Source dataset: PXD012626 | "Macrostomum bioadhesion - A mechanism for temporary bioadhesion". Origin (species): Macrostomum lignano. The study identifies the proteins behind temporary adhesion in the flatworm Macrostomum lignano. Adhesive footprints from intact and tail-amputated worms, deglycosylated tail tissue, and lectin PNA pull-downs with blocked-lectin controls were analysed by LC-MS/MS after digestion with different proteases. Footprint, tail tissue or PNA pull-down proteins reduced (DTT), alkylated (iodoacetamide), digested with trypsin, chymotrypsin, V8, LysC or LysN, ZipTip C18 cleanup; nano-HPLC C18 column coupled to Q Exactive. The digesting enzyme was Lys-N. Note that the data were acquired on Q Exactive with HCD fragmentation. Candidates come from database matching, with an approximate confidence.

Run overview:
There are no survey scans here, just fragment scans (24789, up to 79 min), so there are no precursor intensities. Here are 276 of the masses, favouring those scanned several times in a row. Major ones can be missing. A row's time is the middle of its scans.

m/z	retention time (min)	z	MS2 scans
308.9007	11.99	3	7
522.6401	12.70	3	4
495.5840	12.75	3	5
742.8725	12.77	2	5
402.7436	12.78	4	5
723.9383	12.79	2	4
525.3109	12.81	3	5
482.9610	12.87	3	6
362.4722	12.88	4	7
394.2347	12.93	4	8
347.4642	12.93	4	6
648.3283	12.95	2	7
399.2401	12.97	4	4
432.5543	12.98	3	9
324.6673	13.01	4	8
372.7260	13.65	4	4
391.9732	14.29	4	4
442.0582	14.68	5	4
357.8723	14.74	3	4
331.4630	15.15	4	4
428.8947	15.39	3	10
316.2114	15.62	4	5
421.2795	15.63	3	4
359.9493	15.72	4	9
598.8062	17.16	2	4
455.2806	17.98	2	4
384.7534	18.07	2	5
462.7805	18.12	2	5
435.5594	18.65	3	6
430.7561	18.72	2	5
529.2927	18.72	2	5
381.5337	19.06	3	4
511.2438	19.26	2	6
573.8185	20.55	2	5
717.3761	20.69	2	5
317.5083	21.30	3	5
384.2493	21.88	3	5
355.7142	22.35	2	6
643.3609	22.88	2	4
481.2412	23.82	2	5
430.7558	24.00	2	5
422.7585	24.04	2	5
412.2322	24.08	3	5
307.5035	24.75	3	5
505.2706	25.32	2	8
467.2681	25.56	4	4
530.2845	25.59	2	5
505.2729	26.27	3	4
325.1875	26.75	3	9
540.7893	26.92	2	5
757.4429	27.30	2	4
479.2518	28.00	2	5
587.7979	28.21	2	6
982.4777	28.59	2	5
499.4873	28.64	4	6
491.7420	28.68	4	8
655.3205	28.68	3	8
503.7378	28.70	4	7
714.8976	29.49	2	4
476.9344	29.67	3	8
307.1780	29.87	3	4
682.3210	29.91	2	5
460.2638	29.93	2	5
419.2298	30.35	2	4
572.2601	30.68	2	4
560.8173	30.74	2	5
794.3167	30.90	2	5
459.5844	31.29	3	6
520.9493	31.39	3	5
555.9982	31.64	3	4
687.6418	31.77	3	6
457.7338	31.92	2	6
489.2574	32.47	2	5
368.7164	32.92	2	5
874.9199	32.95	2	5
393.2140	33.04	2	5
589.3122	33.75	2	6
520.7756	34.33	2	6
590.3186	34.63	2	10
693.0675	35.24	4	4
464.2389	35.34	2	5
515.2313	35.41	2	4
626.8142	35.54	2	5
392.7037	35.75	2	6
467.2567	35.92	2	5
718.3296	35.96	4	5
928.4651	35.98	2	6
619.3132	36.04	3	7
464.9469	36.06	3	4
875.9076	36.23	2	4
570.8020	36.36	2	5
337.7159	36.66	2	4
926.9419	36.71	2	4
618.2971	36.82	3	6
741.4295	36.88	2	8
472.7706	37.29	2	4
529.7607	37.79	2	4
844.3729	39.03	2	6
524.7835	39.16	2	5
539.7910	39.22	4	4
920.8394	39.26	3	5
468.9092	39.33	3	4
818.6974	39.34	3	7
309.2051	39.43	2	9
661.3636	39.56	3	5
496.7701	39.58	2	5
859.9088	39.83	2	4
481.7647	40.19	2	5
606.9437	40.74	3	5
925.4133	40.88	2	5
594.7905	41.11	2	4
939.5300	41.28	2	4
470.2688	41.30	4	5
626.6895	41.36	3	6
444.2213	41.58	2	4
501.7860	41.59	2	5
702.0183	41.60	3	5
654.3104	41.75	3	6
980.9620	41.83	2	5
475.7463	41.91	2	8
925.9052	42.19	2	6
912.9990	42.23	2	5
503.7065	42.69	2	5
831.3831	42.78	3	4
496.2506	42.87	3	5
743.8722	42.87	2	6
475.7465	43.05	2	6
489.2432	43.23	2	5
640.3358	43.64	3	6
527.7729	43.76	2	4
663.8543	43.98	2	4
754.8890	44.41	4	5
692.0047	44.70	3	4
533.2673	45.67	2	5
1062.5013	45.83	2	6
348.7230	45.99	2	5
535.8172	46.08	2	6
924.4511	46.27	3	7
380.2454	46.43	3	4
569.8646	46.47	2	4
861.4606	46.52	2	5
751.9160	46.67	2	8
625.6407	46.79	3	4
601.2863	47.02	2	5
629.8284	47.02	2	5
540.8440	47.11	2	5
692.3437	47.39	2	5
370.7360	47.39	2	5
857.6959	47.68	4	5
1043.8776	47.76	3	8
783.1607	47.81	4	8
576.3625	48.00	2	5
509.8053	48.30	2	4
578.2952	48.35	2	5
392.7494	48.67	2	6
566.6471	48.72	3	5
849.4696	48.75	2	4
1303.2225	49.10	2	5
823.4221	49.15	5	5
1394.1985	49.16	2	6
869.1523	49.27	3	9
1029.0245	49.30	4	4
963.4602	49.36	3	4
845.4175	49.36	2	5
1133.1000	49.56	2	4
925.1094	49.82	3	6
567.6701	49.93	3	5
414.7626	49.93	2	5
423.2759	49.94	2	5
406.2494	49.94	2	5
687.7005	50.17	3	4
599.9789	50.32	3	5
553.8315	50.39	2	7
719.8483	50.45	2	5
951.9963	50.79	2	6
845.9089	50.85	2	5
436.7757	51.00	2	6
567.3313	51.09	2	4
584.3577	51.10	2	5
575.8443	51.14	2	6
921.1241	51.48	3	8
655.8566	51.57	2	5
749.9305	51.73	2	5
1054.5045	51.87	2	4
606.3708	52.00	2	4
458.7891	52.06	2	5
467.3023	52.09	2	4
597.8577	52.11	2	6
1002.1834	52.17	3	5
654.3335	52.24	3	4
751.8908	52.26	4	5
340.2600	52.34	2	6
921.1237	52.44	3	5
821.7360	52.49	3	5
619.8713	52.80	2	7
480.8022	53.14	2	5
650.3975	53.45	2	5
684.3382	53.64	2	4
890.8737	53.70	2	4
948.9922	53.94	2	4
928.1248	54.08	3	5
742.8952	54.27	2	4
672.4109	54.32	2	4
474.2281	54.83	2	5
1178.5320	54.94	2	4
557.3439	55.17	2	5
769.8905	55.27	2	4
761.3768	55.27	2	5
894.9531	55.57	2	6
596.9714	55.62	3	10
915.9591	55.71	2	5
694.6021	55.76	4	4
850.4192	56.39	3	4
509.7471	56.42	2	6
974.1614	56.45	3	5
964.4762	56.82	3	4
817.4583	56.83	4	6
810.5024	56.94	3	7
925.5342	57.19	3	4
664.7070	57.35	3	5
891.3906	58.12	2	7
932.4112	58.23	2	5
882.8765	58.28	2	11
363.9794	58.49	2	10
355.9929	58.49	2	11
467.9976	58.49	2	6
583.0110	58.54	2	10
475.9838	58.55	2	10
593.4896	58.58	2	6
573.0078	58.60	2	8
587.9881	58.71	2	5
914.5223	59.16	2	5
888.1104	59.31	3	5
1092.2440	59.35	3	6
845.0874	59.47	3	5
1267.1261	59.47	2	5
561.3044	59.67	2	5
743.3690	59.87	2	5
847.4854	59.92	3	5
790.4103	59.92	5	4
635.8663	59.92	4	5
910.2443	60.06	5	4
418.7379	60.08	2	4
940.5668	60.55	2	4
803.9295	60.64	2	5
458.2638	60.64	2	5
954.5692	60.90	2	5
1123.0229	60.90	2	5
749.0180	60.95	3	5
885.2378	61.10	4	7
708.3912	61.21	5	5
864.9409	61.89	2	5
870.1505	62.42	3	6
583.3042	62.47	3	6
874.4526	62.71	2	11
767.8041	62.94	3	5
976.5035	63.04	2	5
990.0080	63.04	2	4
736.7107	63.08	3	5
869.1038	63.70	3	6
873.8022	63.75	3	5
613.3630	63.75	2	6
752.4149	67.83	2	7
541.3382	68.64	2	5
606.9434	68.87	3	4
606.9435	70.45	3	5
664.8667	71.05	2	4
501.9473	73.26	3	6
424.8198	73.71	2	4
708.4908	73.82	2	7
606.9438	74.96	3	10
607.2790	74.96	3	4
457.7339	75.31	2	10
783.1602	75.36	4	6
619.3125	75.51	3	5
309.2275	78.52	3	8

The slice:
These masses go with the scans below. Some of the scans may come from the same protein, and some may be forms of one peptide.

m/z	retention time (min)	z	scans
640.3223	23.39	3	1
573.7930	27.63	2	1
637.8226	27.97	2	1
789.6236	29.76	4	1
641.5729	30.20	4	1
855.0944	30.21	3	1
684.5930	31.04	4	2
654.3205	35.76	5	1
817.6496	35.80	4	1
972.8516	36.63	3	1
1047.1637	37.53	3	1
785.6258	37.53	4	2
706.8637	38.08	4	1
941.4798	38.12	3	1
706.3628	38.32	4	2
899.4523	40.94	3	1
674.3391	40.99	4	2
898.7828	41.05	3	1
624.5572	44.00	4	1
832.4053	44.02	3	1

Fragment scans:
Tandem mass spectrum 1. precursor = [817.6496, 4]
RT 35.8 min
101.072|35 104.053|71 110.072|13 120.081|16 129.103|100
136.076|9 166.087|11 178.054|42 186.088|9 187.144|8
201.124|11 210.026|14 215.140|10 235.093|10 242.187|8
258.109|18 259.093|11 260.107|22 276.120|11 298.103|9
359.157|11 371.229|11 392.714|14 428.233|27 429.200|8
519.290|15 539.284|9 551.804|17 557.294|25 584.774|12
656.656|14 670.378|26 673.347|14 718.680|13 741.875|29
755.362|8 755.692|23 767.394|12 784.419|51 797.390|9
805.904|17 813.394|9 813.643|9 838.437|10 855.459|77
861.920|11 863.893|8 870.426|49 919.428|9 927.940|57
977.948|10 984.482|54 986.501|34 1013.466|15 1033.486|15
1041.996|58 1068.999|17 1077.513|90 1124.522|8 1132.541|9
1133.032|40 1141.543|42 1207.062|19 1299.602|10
What each peak is:
- immonium Q, 101.072
- immonium M, 104.053
- immonium H, 110.072
- y1-H2O, 129.103
- internal NA, 186.088
- b2, 242.187
- internal EQ, 258.109
- internal EE, 259.093
- internal MQ, 260.107
- b3, 371.229
- b7++, 392.714
- b8++, 428.233
- internal LEAD, 429.200
- y4, 519.290
- b5-H2O, 539.284
- y9++, 551.804
- b5, 557.294
- y16+++, 656.656
- b6, 670.378
- y11++, 673.347
- y18+++, 718.680
- y12++, 741.875
- b20+++, 755.692
- b7-NH3, 767.394
- b7, 784.419
- y13-NH3++, 797.390
- y13++, 805.904
- parent-NH3++++, 813.394
- parent-NH3++++ M+1, 813.643
- b8-NH3, 838.437
- b8, 855.459
- y14-NH3++, 861.920
- y14++, 870.426
- y15-NH3++, 919.428
- y15++, 927.940
- y16++, 984.482
- b9, 986.501
- y17-NH3++, 1033.486
- y17++, 1041.996
- y18-NH3++, 1068.999
- y18++, 1077.513
- b20-NH3++, 1124.522
- y19-H2O++, 1132.541
- b20++, 1133.032
- y19++, 1141.543
- y20++, 1207.062
- y22++, 1299.602
Best candidate: KLEADINAMQADLDEQHNEVRQAEERSK
Posterior probability: 0.99
From: Paramyosin (A0A1I8JI03)

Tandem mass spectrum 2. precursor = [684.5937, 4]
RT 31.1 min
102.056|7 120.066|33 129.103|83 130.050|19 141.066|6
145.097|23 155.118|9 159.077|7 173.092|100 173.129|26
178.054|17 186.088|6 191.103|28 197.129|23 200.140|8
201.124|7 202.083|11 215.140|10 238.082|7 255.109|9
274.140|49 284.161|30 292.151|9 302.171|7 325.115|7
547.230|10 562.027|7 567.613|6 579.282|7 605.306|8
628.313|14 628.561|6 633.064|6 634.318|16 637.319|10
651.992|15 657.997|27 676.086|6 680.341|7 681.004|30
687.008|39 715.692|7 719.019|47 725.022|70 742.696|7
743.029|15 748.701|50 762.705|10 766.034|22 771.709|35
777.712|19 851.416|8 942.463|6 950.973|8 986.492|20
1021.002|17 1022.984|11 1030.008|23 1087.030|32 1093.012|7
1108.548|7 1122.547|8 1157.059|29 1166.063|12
What each peak is:
- y1-H2O, 102.056
- y1, 120.066
- internal SA-H2O, 141.066
- internal SA, 159.077
- y2-H2O, 173.092
- internal LS-CO, 173.129
- internal NA, 186.088
- y2, 191.103
- internal LT-H2O, 197.129
- b2, 200.140
- internal LS, 201.124
- internal SN, 202.083
- internal LT, 215.140
- y3-H2O, 274.140
- internal SLT-H2O, 284.161
- y3, 292.151
- internal SLT, 302.171
- b16+++, 567.613
- b17+++, 605.306
- b18+++, 634.318
- b19+++, 657.997
- parent-NH3++++, 680.341
- b20+++, 687.008
- b21+++, 725.022
- b22+++, 748.701
- b23+++, 777.712
- b18-NH3++, 942.463
- b18++, 950.973
- b19++, 986.492
- b20-H2O++, 1021.002
- b20++, 1030.008
- b21++, 1087.030
- b22++, 1122.547
- b23-H2O++, 1157.059
- b23++, 1166.063
Best candidate: KAAESERTEAADRVGELSASNASLTAT
Posterior probability: 0.90
From: Paramyosin (A0A1I8JI03)

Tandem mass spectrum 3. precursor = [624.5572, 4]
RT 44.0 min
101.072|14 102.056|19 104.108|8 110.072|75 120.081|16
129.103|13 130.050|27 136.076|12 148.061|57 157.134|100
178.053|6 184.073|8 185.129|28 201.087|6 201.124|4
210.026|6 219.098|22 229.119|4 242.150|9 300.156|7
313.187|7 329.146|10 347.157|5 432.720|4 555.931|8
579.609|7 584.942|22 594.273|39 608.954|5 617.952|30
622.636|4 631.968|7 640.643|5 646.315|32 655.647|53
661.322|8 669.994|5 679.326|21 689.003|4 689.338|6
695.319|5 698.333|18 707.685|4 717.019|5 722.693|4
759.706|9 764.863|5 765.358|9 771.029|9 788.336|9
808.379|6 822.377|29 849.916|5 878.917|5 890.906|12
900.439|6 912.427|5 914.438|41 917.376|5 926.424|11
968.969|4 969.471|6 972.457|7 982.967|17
What each peak is:
- immonium Q, 101.072
- immonium E, 102.056
- immonium H, 110.072
- y1-H2O, 130.050
- y1, 148.061
- a2, 157.134
- b2, 185.129
- y2-H2O, 201.087
- internal LD-CO, 201.124
- y2, 219.098
- internal LD, 229.119
- internal LQ, 242.150
- b3, 300.156
- internal ALQ, 313.187
- y3-H2O, 329.146
- y3, 347.157
- b17+++, 655.647
- b18+++, 679.326
- y12-NH3++, 689.338
- b19+++, 717.019
- b20+++, 759.706
- y20+++, 771.029
- b15++, 849.916
- b16++, 914.438
- b9, 972.457
- b17++, 982.967
Best candidate: ALDAQRMADELRAEQEHALQAE
Posterior probability: 0.90
From: Paramyosin (A0A1I8JI03)

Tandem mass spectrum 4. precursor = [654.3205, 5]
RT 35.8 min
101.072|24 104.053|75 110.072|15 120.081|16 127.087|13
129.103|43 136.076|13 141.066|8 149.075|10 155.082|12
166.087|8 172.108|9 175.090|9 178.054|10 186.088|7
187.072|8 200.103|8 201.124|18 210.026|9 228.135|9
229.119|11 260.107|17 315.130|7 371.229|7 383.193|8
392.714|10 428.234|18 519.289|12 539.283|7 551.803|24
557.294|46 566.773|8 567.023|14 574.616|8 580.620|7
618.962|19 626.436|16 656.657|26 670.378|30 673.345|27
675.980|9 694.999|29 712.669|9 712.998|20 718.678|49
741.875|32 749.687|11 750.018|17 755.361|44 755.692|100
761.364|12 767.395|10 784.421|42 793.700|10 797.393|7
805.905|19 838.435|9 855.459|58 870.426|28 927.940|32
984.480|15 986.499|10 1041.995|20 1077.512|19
The same neutral mass as scan 1, at another charge and at about the same time. Shared peaks include that scan's y13++, y14++, y15++, y16++, y16+++, y17++, y18++ and y18+++.
What each peak is:
- immonium Q, 101.072
- immonium M, 104.053
- immonium H, 110.072
- y1-H2O, 129.103
- internal QA-CO, 172.108
- internal NA, 186.088
- internal AD, 187.072
- internal QA, 200.103
- internal DI-CO, 201.124
- internal IN, 228.135
- internal DI, 229.119
- internal MQ, 260.107
- internal QAD, 315.130
- b3, 371.229
- b7++, 392.714
- b8++, 428.234
- y4, 519.289
- b5-H2O, 539.283
- y9++, 551.803
- b5, 557.294
- y14+++, 580.620
- y15+++, 618.962
- y16+++, 656.657
- b6, 670.378
- y11++, 673.345
- y17+++, 694.999
- y18+++, 718.678
- y12++, 741.875
- b20+++, 755.692
- y19+++, 761.364
- b7-NH3, 767.395
- b7, 784.421
- y13-NH3++, 797.393
- y13++, 805.905
- b8-NH3, 838.435
- b8, 855.459
- y14++, 870.426
- y15++, 927.940
- y16++, 984.480
- b9, 986.499
- y17++, 1041.995
- y18++, 1077.512
Best candidate: KLEADINAMQADLDEQHNEVRQAEERSK
Posterior probability: 0.99
From: Paramyosin (A0A1I8JI03)

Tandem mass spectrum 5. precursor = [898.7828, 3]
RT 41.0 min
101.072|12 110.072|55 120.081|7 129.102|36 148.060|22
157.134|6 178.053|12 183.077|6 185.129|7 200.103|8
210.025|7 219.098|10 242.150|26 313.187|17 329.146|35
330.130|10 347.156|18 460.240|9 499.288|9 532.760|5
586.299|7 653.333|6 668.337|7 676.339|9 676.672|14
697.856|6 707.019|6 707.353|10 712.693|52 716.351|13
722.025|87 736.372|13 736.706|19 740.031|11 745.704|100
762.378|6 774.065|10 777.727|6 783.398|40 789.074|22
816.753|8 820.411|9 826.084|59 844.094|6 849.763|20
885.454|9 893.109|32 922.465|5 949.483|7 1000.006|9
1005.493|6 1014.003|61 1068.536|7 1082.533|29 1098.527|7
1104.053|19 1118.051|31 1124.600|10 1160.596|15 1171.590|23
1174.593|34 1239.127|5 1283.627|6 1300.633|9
Compared with scan 3, the neutral mass is about 199.13 Da heavier. Recurring here: that scan's y1, y2 and y3. Shifted by that mass, divided by the ion's charge: scan 3's b3 to 499.288 (b5 here), b9 to 1171.590 (b11 here), b15++ to 949.483 (b17++ here), b16++ to 1014.003 (b18++ here), b17++ to 1082.533 (b19++ here).
What each peak is:
- immonium Q, 101.072
- immonium H, 110.072
- y1, 148.060
- y2, 219.098
- internal ALQ, 313.187
- y3-H2O, 329.146
- y3-NH3, 330.130
- y3, 347.156
- y4, 460.240
- b5, 499.288
- b11++, 586.299
- y6, 668.337
- y12++, 697.856
- y13++, 762.378
- b16++, 885.454
- parent-NH3+++, 893.109
- b17++, 949.483
- b18-NH3++, 1005.493
- b18++, 1014.003
- b19++, 1082.533
- y19++, 1098.527
- b20++, 1118.051
- b11, 1171.590
- b21++, 1174.593
- y23++, 1283.627
- b12, 1300.633
Best candidate: KAALDAQRMADELRAEQEHALQAE
Posterior probability: 0.99
From: Paramyosin (A0A1I8JI03)

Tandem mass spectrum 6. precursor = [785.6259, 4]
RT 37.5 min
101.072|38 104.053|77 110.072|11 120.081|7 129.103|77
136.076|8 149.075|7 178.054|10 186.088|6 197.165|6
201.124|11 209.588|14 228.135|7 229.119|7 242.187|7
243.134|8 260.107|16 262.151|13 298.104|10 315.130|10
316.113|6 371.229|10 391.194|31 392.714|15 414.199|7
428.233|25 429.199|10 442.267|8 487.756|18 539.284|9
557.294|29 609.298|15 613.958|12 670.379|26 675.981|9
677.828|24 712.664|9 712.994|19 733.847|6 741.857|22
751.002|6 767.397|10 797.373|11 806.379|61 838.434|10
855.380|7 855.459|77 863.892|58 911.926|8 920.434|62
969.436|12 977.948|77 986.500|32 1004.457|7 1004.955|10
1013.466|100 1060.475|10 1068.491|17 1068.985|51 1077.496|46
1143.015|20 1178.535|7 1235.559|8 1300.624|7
Relative to scan 4, the neutral mass is about 128.09 Da lighter. The peaks in common include scan 4's b3, b5, b6, b7++, b8, b8++ and b9. Shifted by that mass, divided by the ion's charge: that scan's y4 to 391.194 (y3 here), y9++ to 487.756 (y8++ here), y11++ to 609.298 (y10++ here), y12++ to 677.828 (y11++ here), y13++ to 741.857 (y12++ here).
What each peak is:
- immonium Q, 101.072
- immonium M, 104.053
- immonium H, 110.072
- internal NA, 186.088
- internal DI-CO, 201.124
- internal IN, 228.135
- internal DI, 229.119
- b2, 242.187
- internal LE, 243.134
- internal MQ, 260.107
- y2, 262.151
- internal EAD-H2O, 298.104
- internal QAD, 315.130
- internal EAD, 316.113
- b3, 371.229
- y3, 391.194
- b7++, 392.714
- internal ADIN, 414.199
- b8++, 428.233
- internal LEAD, 429.199
- b4, 442.267
- y8++, 487.756
- b5-H2O, 539.284
- b5, 557.294
- y10++, 609.298
- y15+++, 613.958
- b6, 670.379
- y17+++, 675.981
- y11++, 677.828
- y12++, 741.857
- b7-NH3, 767.397
- y13-H2O++, 797.373
- y13++, 806.379
- b8-NH3, 838.434
- y14-NH3++, 855.380
- b8, 855.459
- y14++, 863.892
- y15-NH3++, 911.926
- y15++, 920.434
- y16-NH3++, 969.436
- y16++, 977.948
- b9, 986.500
- y26+++, 1004.457
- y17-NH3++, 1004.955
- y17++, 1013.466
- y18-H2O++, 1068.491
- y18-NH3++, 1068.985
- y18++, 1077.496
- y19++, 1143.015
- y20++, 1178.535
- y21++, 1235.559
- b12, 1300.624
Best candidate: KLEADINAMQADLDEQHNEVRQAEERS
Posterior probability: 0.99
From: Paramyosin (A0A1I8JI03)

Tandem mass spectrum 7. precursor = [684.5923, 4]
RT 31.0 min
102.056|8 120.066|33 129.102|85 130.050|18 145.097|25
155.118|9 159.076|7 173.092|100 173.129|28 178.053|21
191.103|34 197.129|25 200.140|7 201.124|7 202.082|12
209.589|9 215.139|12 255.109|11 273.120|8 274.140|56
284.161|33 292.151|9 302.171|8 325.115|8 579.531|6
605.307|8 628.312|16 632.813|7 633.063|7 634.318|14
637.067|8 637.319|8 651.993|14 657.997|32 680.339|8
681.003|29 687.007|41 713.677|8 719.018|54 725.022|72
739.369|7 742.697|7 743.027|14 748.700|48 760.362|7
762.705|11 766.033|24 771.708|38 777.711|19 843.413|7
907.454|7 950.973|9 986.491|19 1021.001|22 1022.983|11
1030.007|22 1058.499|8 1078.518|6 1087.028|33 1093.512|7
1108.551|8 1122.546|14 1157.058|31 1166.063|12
Same precursor as scan 2 and at about the same time. The peaks in common include that scan's b21+++, b22++, b22+++, b23++, b23+++, y1, y2 and y3.
What each peak is:
- y1-H2O, 102.056
- y1, 120.066
- internal SA, 159.076
- y2-H2O, 173.092
- internal LS-CO, 173.129
- y2, 191.103
- internal LT-H2O, 197.129
- b2, 200.140
- internal LS, 201.124
- internal SN, 202.082
- internal LT, 215.139
- internal ASN-H2O, 255.109
- internal ASN, 273.120
- y3-H2O, 274.140
- internal SLT-H2O, 284.161
- y3, 292.151
- internal SLT, 302.171
- b17+++, 605.307
- b18+++, 634.318
- b19+++, 657.997
- parent-NH3++++, 680.339
- b20+++, 687.007
- b21+++, 725.022
- b22+++, 748.700
- b23+++, 777.711
- b17++, 907.454
- b18++, 950.973
- b19++, 986.491
- b20-H2O++, 1021.001
- b20++, 1030.007
- b21-NH3++, 1078.518
- b21++, 1087.028
- b22++, 1122.546
- b23-H2O++, 1157.058
- b23++, 1166.063
Best candidate: KAAESERTEAADRVGELSASNASLTAT
Posterior probability: 0.90
From: Paramyosin (A0A1I8JI03)

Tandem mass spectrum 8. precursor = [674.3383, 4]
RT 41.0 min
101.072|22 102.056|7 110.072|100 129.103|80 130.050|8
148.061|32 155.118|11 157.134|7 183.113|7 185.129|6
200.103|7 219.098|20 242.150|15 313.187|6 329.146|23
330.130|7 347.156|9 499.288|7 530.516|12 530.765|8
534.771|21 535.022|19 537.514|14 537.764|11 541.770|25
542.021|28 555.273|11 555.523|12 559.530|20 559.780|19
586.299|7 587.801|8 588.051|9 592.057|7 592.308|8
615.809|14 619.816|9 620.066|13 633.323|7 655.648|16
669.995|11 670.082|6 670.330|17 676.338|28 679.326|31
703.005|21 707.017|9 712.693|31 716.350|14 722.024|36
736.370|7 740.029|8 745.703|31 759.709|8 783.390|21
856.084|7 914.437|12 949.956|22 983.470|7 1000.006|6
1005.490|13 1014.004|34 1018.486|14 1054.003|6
Same neutral mass as scan 5, at another charge and at about the same time. Shared peaks include scan 5's b5, b11++, b18++, y1, y2 and y3.
What each peak is:
- immonium Q, 101.072
- immonium E, 102.056
- immonium H, 110.072
- y1-H2O, 130.050
- y1, 148.061
- b2-NH3, 183.113
- y2, 219.098
- internal ALQ, 313.187
- y3-H2O, 329.146
- y3-NH3, 330.130
- y3, 347.156
- b5, 499.288
- b11++, 586.299
- b17+++, 633.323
- parent-NH3++++, 670.082
- parent-NH3++++ M+1, 670.330
- b18+++, 676.338
- b19+++, 722.024
- b20+++, 745.703
- y23+++, 856.084
- b18-NH3++, 1005.490
- b18++, 1014.004
- y18-H2O++, 1054.003
Best candidate: KAALDAQRMADELRAEQEHALQAE
Posterior probability: 0.90
From: Paramyosin (A0A1I8JI03)

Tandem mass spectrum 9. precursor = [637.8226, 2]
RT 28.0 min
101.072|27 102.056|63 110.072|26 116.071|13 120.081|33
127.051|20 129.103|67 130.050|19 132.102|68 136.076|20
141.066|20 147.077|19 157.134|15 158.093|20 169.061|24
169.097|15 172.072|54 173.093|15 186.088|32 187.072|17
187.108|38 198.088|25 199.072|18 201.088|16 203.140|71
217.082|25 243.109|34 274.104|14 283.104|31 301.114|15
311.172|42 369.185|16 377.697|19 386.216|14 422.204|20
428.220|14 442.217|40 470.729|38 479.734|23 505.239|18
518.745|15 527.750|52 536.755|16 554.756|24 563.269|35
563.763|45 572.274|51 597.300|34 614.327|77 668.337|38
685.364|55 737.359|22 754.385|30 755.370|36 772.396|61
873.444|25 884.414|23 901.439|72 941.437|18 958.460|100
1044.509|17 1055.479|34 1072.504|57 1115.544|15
What each peak is:
- a1, 101.072
- immonium E, 102.056
- y1, 132.102
- internal NA-CO, 158.093
- internal GN, 172.072
- internal NA, 186.088
- internal DA, 187.072
- internal SE-H2O, 199.072
- y2, 203.140
- internal SE, 217.082
- internal GNA, 243.109
- internal DAS, 274.104
- internal EGN-H2O, 283.104
- internal EGN, 301.114
- b3-NH3, 369.185
- b7-H2O++, 377.697
- b3, 386.216
- b8-H2O++, 442.217
- b9-H2O++, 470.729
- b9++, 479.734
- b10-H2O++, 527.750
- b10++, 536.755
- b11-H2O++, 563.269
- b11-NH3++, 563.763
- b11++, 572.274
- b5-NH3, 597.300
- b5, 614.327
- b6-NH3, 668.337
- b6, 685.364
- b7-H2O, 754.385
- b7-NH3, 755.370
- b7, 772.396
- a8, 873.444
- b8-NH3, 884.414
- b8, 901.439
- b9-NH3, 941.437
- b9, 958.460
- a10, 1044.509
- b10-NH3, 1055.479
- b10, 1072.504
Best candidate: QTRLDASEGNAL
Posterior probability: 0.99
From: Paramyosin (A0A1I8JI03)

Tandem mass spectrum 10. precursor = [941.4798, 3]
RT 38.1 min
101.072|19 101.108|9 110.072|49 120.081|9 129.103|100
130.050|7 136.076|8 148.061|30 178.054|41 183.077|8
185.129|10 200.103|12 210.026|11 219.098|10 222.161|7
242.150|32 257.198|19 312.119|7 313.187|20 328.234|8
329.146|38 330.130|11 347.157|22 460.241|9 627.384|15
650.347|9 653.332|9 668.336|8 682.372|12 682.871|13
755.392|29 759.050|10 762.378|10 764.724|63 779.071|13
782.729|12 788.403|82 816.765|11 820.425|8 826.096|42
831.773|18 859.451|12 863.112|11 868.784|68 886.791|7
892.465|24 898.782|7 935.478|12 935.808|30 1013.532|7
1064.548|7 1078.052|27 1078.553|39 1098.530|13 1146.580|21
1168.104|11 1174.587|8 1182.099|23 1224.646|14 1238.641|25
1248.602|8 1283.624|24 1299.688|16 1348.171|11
Against scan 5, the neutral mass is about 128.09 Da heavier. Shared peaks include that scan's y1, y2, y3, y4, y6, y13++, y19++ and y23++. Moved by the same mass, divided by the ion's charge: that scan's b5 to 627.384 (b6 here), b11 to 1299.688 (b12 here), b11++ to 650.347 (b12++ here), b17++ to 1013.532 (b18++ here), b18++ to 1078.052 (b19++ here).
What each peak is:
- immonium Q, 101.072
- a1, 101.108
- immonium H, 110.072
- b2++, 129.103
- y1-H2O, 130.050
- y1, 148.061
- internal AL, 185.129
- internal AQ, 200.103
- y2, 219.098
- internal LQ, 242.150
- b2, 257.198
- internal ALQ, 313.187
- b3, 328.234
- y3-H2O, 329.146
- y3-NH3, 330.130
- y3, 347.157
- y4, 460.241
- b6, 627.384
- b12++, 650.347
- y6, 668.336
- y13++, 762.378
- y24+++, 898.782
- parent-H2O+++, 935.478
- parent-NH3+++, 935.808
- b18++, 1013.532
- b19++, 1078.052
- b19++ M+1, 1078.553
- y19++, 1098.530
- b20++, 1146.580
- b21++, 1182.099
- b22++, 1238.641
- y23++, 1283.624
- b12, 1299.688
Best candidate: KKAALDAQRMADELRAEQEHALQAE
Posterior probability: 0.90
From: Paramyosin (A0A1I8JI03)

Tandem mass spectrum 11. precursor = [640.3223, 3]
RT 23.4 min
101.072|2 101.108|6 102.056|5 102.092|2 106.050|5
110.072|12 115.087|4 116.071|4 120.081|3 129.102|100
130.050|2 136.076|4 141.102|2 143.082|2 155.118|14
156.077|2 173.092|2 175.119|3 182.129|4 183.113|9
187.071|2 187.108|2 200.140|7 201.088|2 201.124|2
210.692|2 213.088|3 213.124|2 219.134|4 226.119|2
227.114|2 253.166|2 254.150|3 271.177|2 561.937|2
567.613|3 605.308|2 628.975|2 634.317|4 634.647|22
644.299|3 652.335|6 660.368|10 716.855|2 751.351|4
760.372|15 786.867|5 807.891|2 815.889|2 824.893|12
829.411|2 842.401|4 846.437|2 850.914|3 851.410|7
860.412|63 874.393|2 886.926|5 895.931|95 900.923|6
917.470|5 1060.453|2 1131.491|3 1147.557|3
What each peak is:
- a1, 101.108
- immonium E, 102.056
- y1, 106.050
- internal AA-CO, 115.087
- internal AA, 143.082
- internal AE-CO, 173.092
- b2-H2O, 182.129
- b2-NH3, 183.113
- internal AD, 187.071
- b2, 200.140
- internal AE, 201.088
- y2-H2O, 201.124
- y2, 219.134
- b3-H2O, 253.166
- b3-NH3, 254.150
- b3, 271.177
- parent-H2O+++, 634.317
- parent-NH3+++, 634.647
- y12++, 652.335
- y6, 660.368
- y13++, 716.855
- y14++, 760.372
- y15-H2O++, 815.889
- y15++, 824.893
- y8-NH3, 829.411
- b16-NH3++, 842.401
- y8, 846.437
- b16++, 850.914
- y16-H2O++, 851.410
- y16++, 860.412
- y17-H2O++, 886.926
- y17++, 895.931
- y9, 917.470
- y11, 1147.557
Best candidate: KAAESERTEAADRVGELS
Posterior probability: 0.99
From: Paramyosin (A0A1I8JI03)

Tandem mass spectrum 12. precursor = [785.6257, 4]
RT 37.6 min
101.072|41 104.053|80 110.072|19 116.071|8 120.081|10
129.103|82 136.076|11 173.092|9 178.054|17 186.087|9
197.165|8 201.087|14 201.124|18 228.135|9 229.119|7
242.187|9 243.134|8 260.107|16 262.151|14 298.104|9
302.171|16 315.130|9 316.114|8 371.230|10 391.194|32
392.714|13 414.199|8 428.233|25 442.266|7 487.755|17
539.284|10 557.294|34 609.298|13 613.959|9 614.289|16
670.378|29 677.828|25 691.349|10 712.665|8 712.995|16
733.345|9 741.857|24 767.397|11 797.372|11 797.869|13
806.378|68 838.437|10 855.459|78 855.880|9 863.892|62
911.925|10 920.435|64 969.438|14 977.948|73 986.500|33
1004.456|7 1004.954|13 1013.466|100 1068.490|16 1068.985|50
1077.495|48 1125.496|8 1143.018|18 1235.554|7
Same precursor as scan 6 and at about the same time. Recurring here: that scan's y15++, y15+++, y16++, y17++, y18++, y19++, y21++ and y26+++.
What each peak is:
- immonium Q, 101.072
- immonium M, 104.053
- immonium H, 110.072
- internal EA-CO, 173.092
- internal NA, 186.087
- internal EA, 201.087
- internal DI-CO, 201.124
- internal IN, 228.135
- internal DI, 229.119
- b2, 242.187
- internal LE, 243.134
- internal MQ, 260.107
- y2, 262.151
- internal EAD-H2O, 298.104
- internal QAD, 315.130
- internal EAD, 316.114
- b3, 371.230
- y3, 391.194
- b7++, 392.714
- internal ADIN, 414.199
- b8++, 428.233
- b4, 442.266
- y8++, 487.755
- b5-H2O, 539.284
- b5, 557.294
- y10++, 609.298
- y15+++, 613.959
- y15+++ M+1, 614.289
- b6, 670.378
- y11++, 677.828
- y12-NH3++, 733.345
- y12++, 741.857
- b7-NH3, 767.397
- y13-H2O++, 797.372
- y13-NH3++, 797.869
- y13++, 806.378
- b8-NH3, 838.437
- b8, 855.459
- y14++, 863.892
- y15-NH3++, 911.925
- y15++, 920.435
- y16-NH3++, 969.438
- y16++, 977.948
- b9, 986.500
- y26+++, 1004.456
- y17-NH3++, 1004.954
- y17++, 1013.466
- y18-H2O++, 1068.490
- y18-NH3++, 1068.985
- y18++, 1077.495
- y19++, 1143.018
- y21++, 1235.554
Best candidate: KLEADINAMQADLDEQHNEVRQAEERS
Posterior probability: 0.99
From: Paramyosin (A0A1I8JI03)

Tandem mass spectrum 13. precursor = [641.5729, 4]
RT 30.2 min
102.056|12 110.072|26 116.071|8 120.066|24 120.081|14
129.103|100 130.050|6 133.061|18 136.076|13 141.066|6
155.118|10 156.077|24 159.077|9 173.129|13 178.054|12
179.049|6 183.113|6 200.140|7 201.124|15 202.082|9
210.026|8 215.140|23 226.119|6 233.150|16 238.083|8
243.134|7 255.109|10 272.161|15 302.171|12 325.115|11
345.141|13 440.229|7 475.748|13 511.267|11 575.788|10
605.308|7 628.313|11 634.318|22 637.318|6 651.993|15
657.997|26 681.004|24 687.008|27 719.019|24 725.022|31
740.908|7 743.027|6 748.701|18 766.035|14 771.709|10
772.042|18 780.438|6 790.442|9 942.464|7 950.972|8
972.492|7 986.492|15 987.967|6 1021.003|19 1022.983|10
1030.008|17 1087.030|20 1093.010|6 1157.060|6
Against scan 7, the neutral mass is about 172.08 Da lighter. Shared peaks include scan 7's b19++, b19+++, b20++, b20+++, b21++, b21+++, b22+++ and y1.
What each peak is:
- y1-H2O, 102.056
- y1, 120.066
- b2-NH3, 183.113
- b2, 200.140
- y2-H2O, 215.140
- y2, 233.150
- internal LSA, 272.161
- y3-H2O, 302.171
- b17+++, 605.308
- b18+++, 634.318
- parent-NH3++++, 637.318
- b19+++, 657.997
- b20+++, 687.008
- b21+++, 725.022
- b22+++, 748.701
- b18-NH3++, 942.464
- b18++, 950.972
- b19++, 986.492
- b20-H2O++, 1021.003
- b20++, 1030.008
- b21++, 1087.030
- b23-H2O++, 1157.060
Best candidate: KAAESERTEAADRVGELSASNASLT
Posterior probability: 0.90
From: Paramyosin (A0A1I8JI03)

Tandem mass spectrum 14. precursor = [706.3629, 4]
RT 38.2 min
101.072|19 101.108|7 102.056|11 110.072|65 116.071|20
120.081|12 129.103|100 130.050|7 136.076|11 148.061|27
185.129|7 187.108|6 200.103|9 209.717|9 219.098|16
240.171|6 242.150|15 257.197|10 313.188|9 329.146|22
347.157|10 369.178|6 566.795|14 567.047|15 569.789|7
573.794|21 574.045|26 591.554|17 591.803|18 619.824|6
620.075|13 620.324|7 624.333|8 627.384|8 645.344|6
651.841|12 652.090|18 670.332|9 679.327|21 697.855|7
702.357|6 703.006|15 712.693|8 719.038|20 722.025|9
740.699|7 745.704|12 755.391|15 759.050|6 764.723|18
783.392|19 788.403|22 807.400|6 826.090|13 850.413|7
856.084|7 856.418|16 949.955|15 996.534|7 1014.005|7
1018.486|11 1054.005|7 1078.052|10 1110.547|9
The same neutral mass as scan 10, at another charge and at about the same time. Shared peaks include that scan's b2, b2++, b6, b19++, y1, y2 and y3.
What each peak is:
- immonium Q, 101.072
- a1, 101.108
- immonium E, 102.056
- immonium H, 110.072
- b2++, 129.103
- y1-H2O, 130.050
- y1, 148.061
- internal AL, 185.129
- internal AQ, 200.103
- y2, 219.098
- b2-NH3, 240.171
- internal LQ, 242.150
- b2, 257.197
- internal ALQ, 313.188
- y3-H2O, 329.146
- y3, 347.157
- b6, 627.384
- y12++, 697.855
- b19+++, 719.038
- b20+++, 764.723
- b21+++, 788.403
- b22+++, 826.090
- y23+++, 856.084
- y23+++ M+1, 856.418
- y18-H2O++, 1054.005
- b19++, 1078.052
Best candidate: KKAALDAQRMADELRAEQEHALQAE
Posterior probability: 0.90
From: Paramyosin (A0A1I8JI03)

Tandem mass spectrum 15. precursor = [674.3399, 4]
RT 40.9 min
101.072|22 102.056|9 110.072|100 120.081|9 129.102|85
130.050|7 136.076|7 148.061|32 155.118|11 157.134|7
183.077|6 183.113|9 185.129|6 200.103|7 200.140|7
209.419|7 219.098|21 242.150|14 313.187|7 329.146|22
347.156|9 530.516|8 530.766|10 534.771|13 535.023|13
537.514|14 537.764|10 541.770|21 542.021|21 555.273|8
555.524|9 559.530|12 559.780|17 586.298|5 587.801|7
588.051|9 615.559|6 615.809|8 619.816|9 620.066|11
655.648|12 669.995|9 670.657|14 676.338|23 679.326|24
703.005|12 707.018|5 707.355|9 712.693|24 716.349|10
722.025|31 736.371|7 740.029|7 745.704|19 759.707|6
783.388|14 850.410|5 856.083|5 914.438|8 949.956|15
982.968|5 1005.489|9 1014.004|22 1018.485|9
The same neutral mass as scan 5, in a different charge state and at about the same time. Recurring here: that scan's b11++, b18++, y1, y2 and y3.
What each peak is:
- immonium Q, 101.072
- immonium E, 102.056
- immonium H, 110.072
- y1-H2O, 130.050
- y1, 148.061
- b2-NH3, 183.113
- b2, 200.140
- y2, 219.098
- internal ALQ, 313.187
- y3-H2O, 329.146
- y3, 347.156
- b11++, 586.298
- b18+++, 676.338
- b19+++, 722.025
- b20+++, 745.704
- y23+++, 856.083
- b18-NH3++, 1005.489
- b18++, 1014.004
Best candidate: KAALDAQRMADELRAEQEHALQAE
Posterior probability: 0.90
From: Paramyosin (A0A1I8JI03)

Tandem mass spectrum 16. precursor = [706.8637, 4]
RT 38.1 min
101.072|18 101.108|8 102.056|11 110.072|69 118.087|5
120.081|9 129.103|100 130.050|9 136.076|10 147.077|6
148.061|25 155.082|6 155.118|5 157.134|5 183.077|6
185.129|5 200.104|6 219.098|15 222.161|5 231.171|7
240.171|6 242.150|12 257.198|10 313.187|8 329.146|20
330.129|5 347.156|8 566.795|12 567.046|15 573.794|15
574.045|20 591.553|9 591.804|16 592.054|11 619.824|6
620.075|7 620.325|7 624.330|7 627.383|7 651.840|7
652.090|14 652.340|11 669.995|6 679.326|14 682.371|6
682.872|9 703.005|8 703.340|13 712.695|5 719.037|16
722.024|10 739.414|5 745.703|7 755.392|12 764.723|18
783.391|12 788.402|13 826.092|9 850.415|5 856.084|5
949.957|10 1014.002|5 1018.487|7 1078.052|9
What each peak is:
- immonium Q, 101.072
- a1, 101.108
- immonium E, 102.056
- immonium H, 110.072
- b2++, 129.103
- y1-H2O, 130.050
- y1, 148.061
- internal AL-CO, 157.134
- internal AL, 185.129
- internal AQ, 200.104
- y2, 219.098
- b2-NH3, 240.171
- internal LQ, 242.150
- b2, 257.198
- internal ALQ, 313.187
- y3-H2O, 329.146
- y3-NH3, 330.129
- y3, 347.156
- b6, 627.383
- b19+++, 719.037
- b20+++, 764.723
- b21+++, 788.402
- b22+++, 826.092
- y23+++, 856.084
- b19++, 1078.052
Best candidate: KKAALDAQRMADELRAEQEHALQAE selected as M+2
Posterior probability: 0.90
From: Paramyosin (A0A1I8JI03)

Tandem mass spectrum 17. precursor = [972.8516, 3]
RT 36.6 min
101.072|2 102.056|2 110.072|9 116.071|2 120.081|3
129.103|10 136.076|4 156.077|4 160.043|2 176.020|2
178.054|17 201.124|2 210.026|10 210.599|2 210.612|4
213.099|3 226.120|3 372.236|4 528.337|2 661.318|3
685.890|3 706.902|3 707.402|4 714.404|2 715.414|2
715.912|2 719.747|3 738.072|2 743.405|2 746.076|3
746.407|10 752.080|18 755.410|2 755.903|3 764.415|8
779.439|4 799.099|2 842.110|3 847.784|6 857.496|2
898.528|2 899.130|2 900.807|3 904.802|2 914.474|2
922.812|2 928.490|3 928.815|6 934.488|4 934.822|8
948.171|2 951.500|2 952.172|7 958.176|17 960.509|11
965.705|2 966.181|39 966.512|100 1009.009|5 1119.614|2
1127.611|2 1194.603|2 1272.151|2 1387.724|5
What each peak is:
- immonium Q, 101.072
- immonium E, 102.056
- b3, 372.236
- b4, 528.337
- y7, 661.318
- b11++, 706.902
- b11++ M+1, 707.402
- b12-H2O++, 755.410
- b12-NH3++, 755.903
- b12++, 764.415
- b7, 898.528
- y17-H2O++, 934.488
- parent-H2O+++, 966.181
- parent-NH3+++, 966.512
- y18++, 1009.009
- b18++, 1127.611
- y22++, 1272.151
- y13, 1387.724
Best candidate: KSRRQLEMQVRDLQTRLDASEGNAL selected as M+2
Posterior probability: 0.90
From: Paramyosin (A0A1I8JI03)

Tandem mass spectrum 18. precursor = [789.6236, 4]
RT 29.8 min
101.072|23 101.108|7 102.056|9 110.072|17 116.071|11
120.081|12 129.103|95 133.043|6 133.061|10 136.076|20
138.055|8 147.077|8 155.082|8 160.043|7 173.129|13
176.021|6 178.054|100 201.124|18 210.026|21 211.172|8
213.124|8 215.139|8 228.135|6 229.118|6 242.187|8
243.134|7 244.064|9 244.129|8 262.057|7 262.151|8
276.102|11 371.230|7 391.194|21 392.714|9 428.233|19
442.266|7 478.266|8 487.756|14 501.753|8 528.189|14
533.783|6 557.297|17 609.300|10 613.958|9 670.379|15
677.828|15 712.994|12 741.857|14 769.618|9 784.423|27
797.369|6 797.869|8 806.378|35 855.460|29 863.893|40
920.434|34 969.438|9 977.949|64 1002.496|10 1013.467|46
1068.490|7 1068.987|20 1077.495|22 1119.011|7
Against scan 6, this peptide measures about 15.99 Da heavier. Recurring here: that scan's y12++, y13++, y14++, y15++, y15+++, y16++, y17++ and y18++. Moved by the same mass: that scan's b9 to 1002.496.
What each peak is:
- immonium Q, 101.072
- a1, 101.108
- immonium E, 102.056
- immonium H, 110.072
- internal DI-CO, 201.124
- b4-NH3++, 213.124
- internal LE-CO, 215.139
- internal IN, 228.135
- internal DI, 229.118
- b2, 242.187
- internal LE, 243.134
- y2, 262.151
- internal M[Oxidation]Q, 276.102
- b3, 371.230
- y3, 391.194
- b7++, 392.714
- b8++, 428.233
- b4, 442.266
- y8++, 487.756
- b9++, 501.753
- b5, 557.297
- y10++, 609.300
- y15+++, 613.958
- b6, 670.379
- y11++, 677.828
- y12++, 741.857
- b7, 784.423
- y13-H2O++, 797.369
- y13-NH3++, 797.869
- y13++, 806.378
- b8, 855.460
- y14++, 863.893
- y15++, 920.434
- y16-NH3++, 969.438
- y16++, 977.949
- b9, 1002.496
- y17++, 1013.467
- y18-H2O++, 1068.490
- y18-NH3++, 1068.987
- y18++, 1077.495
Best candidate: KLEADINAM[Oxidation]QADLDEQHNEVRQAEERS
Posterior probability: 0.99
From: Paramyosin (A0A1I8JI03)

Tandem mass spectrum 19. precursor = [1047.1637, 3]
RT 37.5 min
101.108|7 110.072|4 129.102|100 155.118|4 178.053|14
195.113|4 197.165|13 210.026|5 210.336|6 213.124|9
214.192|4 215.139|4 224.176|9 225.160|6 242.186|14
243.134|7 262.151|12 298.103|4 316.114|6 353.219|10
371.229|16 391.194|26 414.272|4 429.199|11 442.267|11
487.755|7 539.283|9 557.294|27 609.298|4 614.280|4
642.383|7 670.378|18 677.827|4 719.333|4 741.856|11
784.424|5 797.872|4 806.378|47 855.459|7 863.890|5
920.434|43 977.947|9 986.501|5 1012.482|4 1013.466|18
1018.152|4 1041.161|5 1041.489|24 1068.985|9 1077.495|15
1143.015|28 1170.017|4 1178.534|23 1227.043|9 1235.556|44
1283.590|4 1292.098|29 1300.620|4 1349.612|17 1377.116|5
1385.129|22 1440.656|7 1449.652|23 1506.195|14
Same neutral mass as scan 12, in a different charge state and at about the same time. Shared peaks include scan 12's y13++, y14++, y15++, y16++, y17++, y18++, y19++ and y21++.
What each peak is:
- a1, 101.108
- immonium H, 110.072
- b4-NH3++, 213.124
- a2, 214.192
- internal LE-CO, 215.139
- b2-H2O, 224.176
- b2-NH3, 225.160
- b2, 242.186
- internal LE, 243.134
- y2, 262.151
- internal EAD-H2O, 298.103
- internal EAD, 316.114
- b3-H2O, 353.219
- b3, 371.229
- y3, 391.194
- a4, 414.272
- internal LEAD, 429.199
- b4, 442.267
- y8++, 487.755
- b5-H2O, 539.283
- b5, 557.294
- y10++, 609.298
- a6, 642.383
- b6, 670.378
- y11++, 677.827
- y6, 719.333
- y12++, 741.856
- b7, 784.424
- y13-NH3++, 797.872
- y13++, 806.378
- b8, 855.459
- y14++, 863.890
- y15++, 920.434
- y16++, 977.947
- b9, 986.501
- y17++, 1013.466
- parent-H2O+++, 1041.161
- parent-NH3+++, 1041.489
- y18-NH3++, 1068.985
- y18++, 1077.495
- y19++, 1143.015
- y20-NH3++, 1170.017
- y20++, 1178.534
- y21-NH3++, 1227.043
- y21++, 1235.556
- b12-NH3, 1283.590
- y22++, 1292.098
- b12, 1300.620
- y23++, 1349.612
- y24++, 1385.129
- y25-H2O++, 1440.656
- y25++, 1449.652
- y26++, 1506.195
Best candidate: KLEADINAMQADLDEQHNEVRQAEERS
Posterior probability: 0.99
From: Paramyosin (A0A1I8JI03)

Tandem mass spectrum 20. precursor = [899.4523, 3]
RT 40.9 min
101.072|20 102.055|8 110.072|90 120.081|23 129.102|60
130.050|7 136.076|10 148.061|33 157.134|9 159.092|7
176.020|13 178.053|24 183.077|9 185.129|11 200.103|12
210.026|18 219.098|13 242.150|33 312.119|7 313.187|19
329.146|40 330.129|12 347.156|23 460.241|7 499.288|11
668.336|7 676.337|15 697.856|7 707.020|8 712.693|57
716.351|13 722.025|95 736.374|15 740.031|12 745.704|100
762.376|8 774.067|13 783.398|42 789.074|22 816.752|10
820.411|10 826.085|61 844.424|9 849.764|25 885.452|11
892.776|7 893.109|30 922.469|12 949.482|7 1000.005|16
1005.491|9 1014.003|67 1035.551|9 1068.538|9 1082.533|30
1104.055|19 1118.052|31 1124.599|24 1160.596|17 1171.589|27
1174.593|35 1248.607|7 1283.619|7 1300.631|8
What each peak is:
- immonium Q, 101.072
- immonium E, 102.055
- immonium H, 110.072
- y1-H2O, 130.050
- y1, 148.061
- y2, 219.098
- internal ALQ, 313.187
- y3-H2O, 329.146
- y3-NH3, 330.129
- y3, 347.156
- y4, 460.241
- b5, 499.288
- y6, 668.336
- y12++, 697.856
- y13++, 762.376
- b16++, 885.452
- parent-H2O+++, 892.776
- parent-NH3+++, 893.109
- b17++, 949.482
- b18-NH3++, 1005.491
- b18++, 1014.003
- b19++, 1082.533
- b20++, 1118.052
- b11, 1171.589
- b21++, 1174.593
- y23++, 1283.619
- b12, 1300.631
Best candidate: KAALDAQRMADELRAEQEHALQAE selected as M+2
Posterior probability: 0.99
From: Paramyosin (A0A1I8JI03)

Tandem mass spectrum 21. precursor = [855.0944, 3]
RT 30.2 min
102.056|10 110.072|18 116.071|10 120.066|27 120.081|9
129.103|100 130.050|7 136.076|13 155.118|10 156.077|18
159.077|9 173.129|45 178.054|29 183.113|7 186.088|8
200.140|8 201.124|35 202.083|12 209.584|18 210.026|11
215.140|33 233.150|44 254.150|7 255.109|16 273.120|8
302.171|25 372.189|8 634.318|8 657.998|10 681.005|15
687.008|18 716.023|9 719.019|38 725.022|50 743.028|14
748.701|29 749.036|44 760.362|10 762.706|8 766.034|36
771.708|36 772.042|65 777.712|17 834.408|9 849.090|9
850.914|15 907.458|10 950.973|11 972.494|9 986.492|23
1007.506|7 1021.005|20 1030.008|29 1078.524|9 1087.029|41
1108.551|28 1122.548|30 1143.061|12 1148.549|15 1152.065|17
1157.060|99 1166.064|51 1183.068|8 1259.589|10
Same neutral mass as scan 13, in a different charge state and at about the same time. Recurring here: that scan's b2, b18++, b19++, b20++, b21++, y1 and y2.
What each peak is:
- y1-H2O, 102.056
- y1, 120.066
- b2-NH3, 183.113
- b2, 200.140
- y2-H2O, 215.140
- y2, 233.150
- b3-NH3, 254.150
- internal ASN-H2O, 255.109
- internal ASN, 273.120
- y3-H2O, 302.171
- parent-H2O+++, 849.090
- b16++, 850.914
- b17++, 907.458
- b18++, 950.973
- b19++, 986.492
- b20-H2O++, 1021.005
- b20++, 1030.008
- b21-NH3++, 1078.524
- b21++, 1087.029
- b22++, 1122.548
- b23-H2O++, 1157.060
- b23++, 1166.064
- b12, 1259.589
Best candidate: KAAESERTEAADRVGELSASNASLT
Posterior probability: 0.90
From: Paramyosin (A0A1I8JI03)

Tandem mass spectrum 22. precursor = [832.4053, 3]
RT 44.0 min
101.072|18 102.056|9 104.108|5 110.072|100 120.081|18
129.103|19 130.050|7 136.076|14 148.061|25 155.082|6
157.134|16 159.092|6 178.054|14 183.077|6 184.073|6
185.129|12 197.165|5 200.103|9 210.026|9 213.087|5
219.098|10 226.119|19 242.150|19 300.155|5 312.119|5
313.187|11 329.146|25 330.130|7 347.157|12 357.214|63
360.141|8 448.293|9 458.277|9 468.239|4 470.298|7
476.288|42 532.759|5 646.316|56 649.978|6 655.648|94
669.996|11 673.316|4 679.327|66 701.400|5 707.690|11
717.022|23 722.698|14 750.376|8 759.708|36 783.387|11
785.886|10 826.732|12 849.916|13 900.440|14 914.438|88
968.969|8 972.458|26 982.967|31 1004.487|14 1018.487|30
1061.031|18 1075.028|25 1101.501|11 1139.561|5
Same neutral mass as scan 3, in a different charge state and at about the same time. Shared peaks include that scan's b3, b9, b15++, b16++, b17++, y1, y2 and y3.
What each peak is:
- immonium Q, 101.072
- immonium E, 102.056
- immonium H, 110.072
- y1-H2O, 130.050
- y1, 148.061
- a2, 157.134
- b2, 185.129
- y2, 219.098
- b3, 300.155
- internal ALQ, 313.187
- y3-H2O, 329.146
- y3-NH3, 330.130
- y3, 347.157
- b14++, 785.886
- parent-NH3+++, 826.732
- b15++, 849.916
- b16++, 914.438
- b9, 972.458
- b17++, 982.967
- b18++, 1018.487
- b19++, 1075.028
- b10, 1101.501
Best candidate: ALDAQRMADELRAEQEHALQAE
Posterior probability: 0.99
From: Paramyosin (A0A1I8JI03)

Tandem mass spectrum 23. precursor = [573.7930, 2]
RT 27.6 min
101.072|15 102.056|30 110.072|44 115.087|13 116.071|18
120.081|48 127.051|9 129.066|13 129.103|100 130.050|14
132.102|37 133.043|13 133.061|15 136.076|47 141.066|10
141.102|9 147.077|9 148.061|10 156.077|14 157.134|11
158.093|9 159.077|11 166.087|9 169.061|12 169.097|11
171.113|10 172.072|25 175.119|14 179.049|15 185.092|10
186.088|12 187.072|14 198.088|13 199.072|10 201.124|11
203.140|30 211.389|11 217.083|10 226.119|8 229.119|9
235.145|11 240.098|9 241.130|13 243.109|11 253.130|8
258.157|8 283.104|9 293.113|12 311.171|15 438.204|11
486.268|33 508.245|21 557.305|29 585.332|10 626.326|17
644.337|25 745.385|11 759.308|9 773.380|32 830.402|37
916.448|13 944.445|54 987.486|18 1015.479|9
Against scan 9, this peptide measures about 128.06 Da lighter. Recurring here: scan 9's y1 and y2. Shifted by that mass: scan 9's b3 to 258.157 (b2 here), b5 to 486.268 (b4 here), b6 to 557.305 (b5 here), b7 to 644.337 (b6 here), b8 to 773.380 (b7 here).
What each peak is:
- immonium E, 102.056
- y1, 132.102
- y2, 203.140
- b2-NH3, 241.130
- internal GNA, 243.109
- b2, 258.157
- b4, 486.268
- b10++, 508.245
- b5, 557.305
- b6-H2O, 626.326
- b6, 644.337
- a7, 745.385
- b7, 773.380
- b8, 830.402
- a9, 916.448
- b9, 944.445
- a10, 987.486
- b10, 1015.479
Best candidate: TRLDASEGNAL
Posterior probability: 0.99
From: Paramyosin (A0A1I8JI03)

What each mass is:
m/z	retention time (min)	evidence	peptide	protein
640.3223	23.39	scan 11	KAAESERTEAADRVGELS	Paramyosin (A0A1I8JI03)
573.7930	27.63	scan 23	TRLDASEGNAL	Paramyosin (A0A1I8JI03)
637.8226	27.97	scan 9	QTRLDASEGNAL	Paramyosin (A0A1I8JI03)
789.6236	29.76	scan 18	KLEADINAM[Oxidation]QADLDEQHNEVRQAEERS	Paramyosin (A0A1I8JI03)
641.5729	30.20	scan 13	KAAESERTEAADRVGELSASNASLT	Paramyosin (A0A1I8JI03)
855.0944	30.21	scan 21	KAAESERTEAADRVGELSASNASLT	Paramyosin (A0A1I8JI03)
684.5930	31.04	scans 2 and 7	KAAESERTEAADRVGELSASNASLTAT	Paramyosin (A0A1I8JI03)
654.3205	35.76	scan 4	KLEADINAMQADLDEQHNEVRQAEERSK	Paramyosin (A0A1I8JI03)
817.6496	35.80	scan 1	KLEADINAMQADLDEQHNEVRQAEERSK	Paramyosin (A0A1I8JI03)
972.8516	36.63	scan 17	KSRRQLEMQVRDLQTRLDASEGNAL selected as M+2	Paramyosin (A0A1I8JI03)
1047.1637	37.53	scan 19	KLEADINAMQADLDEQHNEVRQAEERS	Paramyosin (A0A1I8JI03)
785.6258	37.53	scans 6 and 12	KLEADINAMQADLDEQHNEVRQAEERS	Paramyosin (A0A1I8JI03)
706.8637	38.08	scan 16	KKAALDAQRMADELRAEQEHALQAE selected as M+2	Paramyosin (A0A1I8JI03)
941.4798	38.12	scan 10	KKAALDAQRMADELRAEQEHALQAE	Paramyosin (A0A1I8JI03)
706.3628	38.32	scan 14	KKAALDAQRMADELRAEQEHALQAE	Paramyosin (A0A1I8JI03)
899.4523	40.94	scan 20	KAALDAQRMADELRAEQEHALQAE selected as M+2	Paramyosin (A0A1I8JI03)
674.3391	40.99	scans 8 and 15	KAALDAQRMADELRAEQEHALQAE	Paramyosin (A0A1I8JI03)
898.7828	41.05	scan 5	KAALDAQRMADELRAEQEHALQAE	Paramyosin (A0A1I8JI03)
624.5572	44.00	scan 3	ALDAQRMADELRAEQEHALQAE	Paramyosin (A0A1I8JI03)
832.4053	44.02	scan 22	ALDAQRMADELRAEQEHALQAE	Paramyosin (A0A1I8JI03)

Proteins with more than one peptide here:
- Scans 1, 2, 3, 4, 5, 6, 7, 8, 9, 10, 11, 12, 13, 14, 15, 16, 17, 18, 19, 20, 21, 22 and 23: 11 peptides of Paramyosin (A0A1I8JI03). These scans cover residues 1726-1752 and 1755-1831 of its 1988 residues.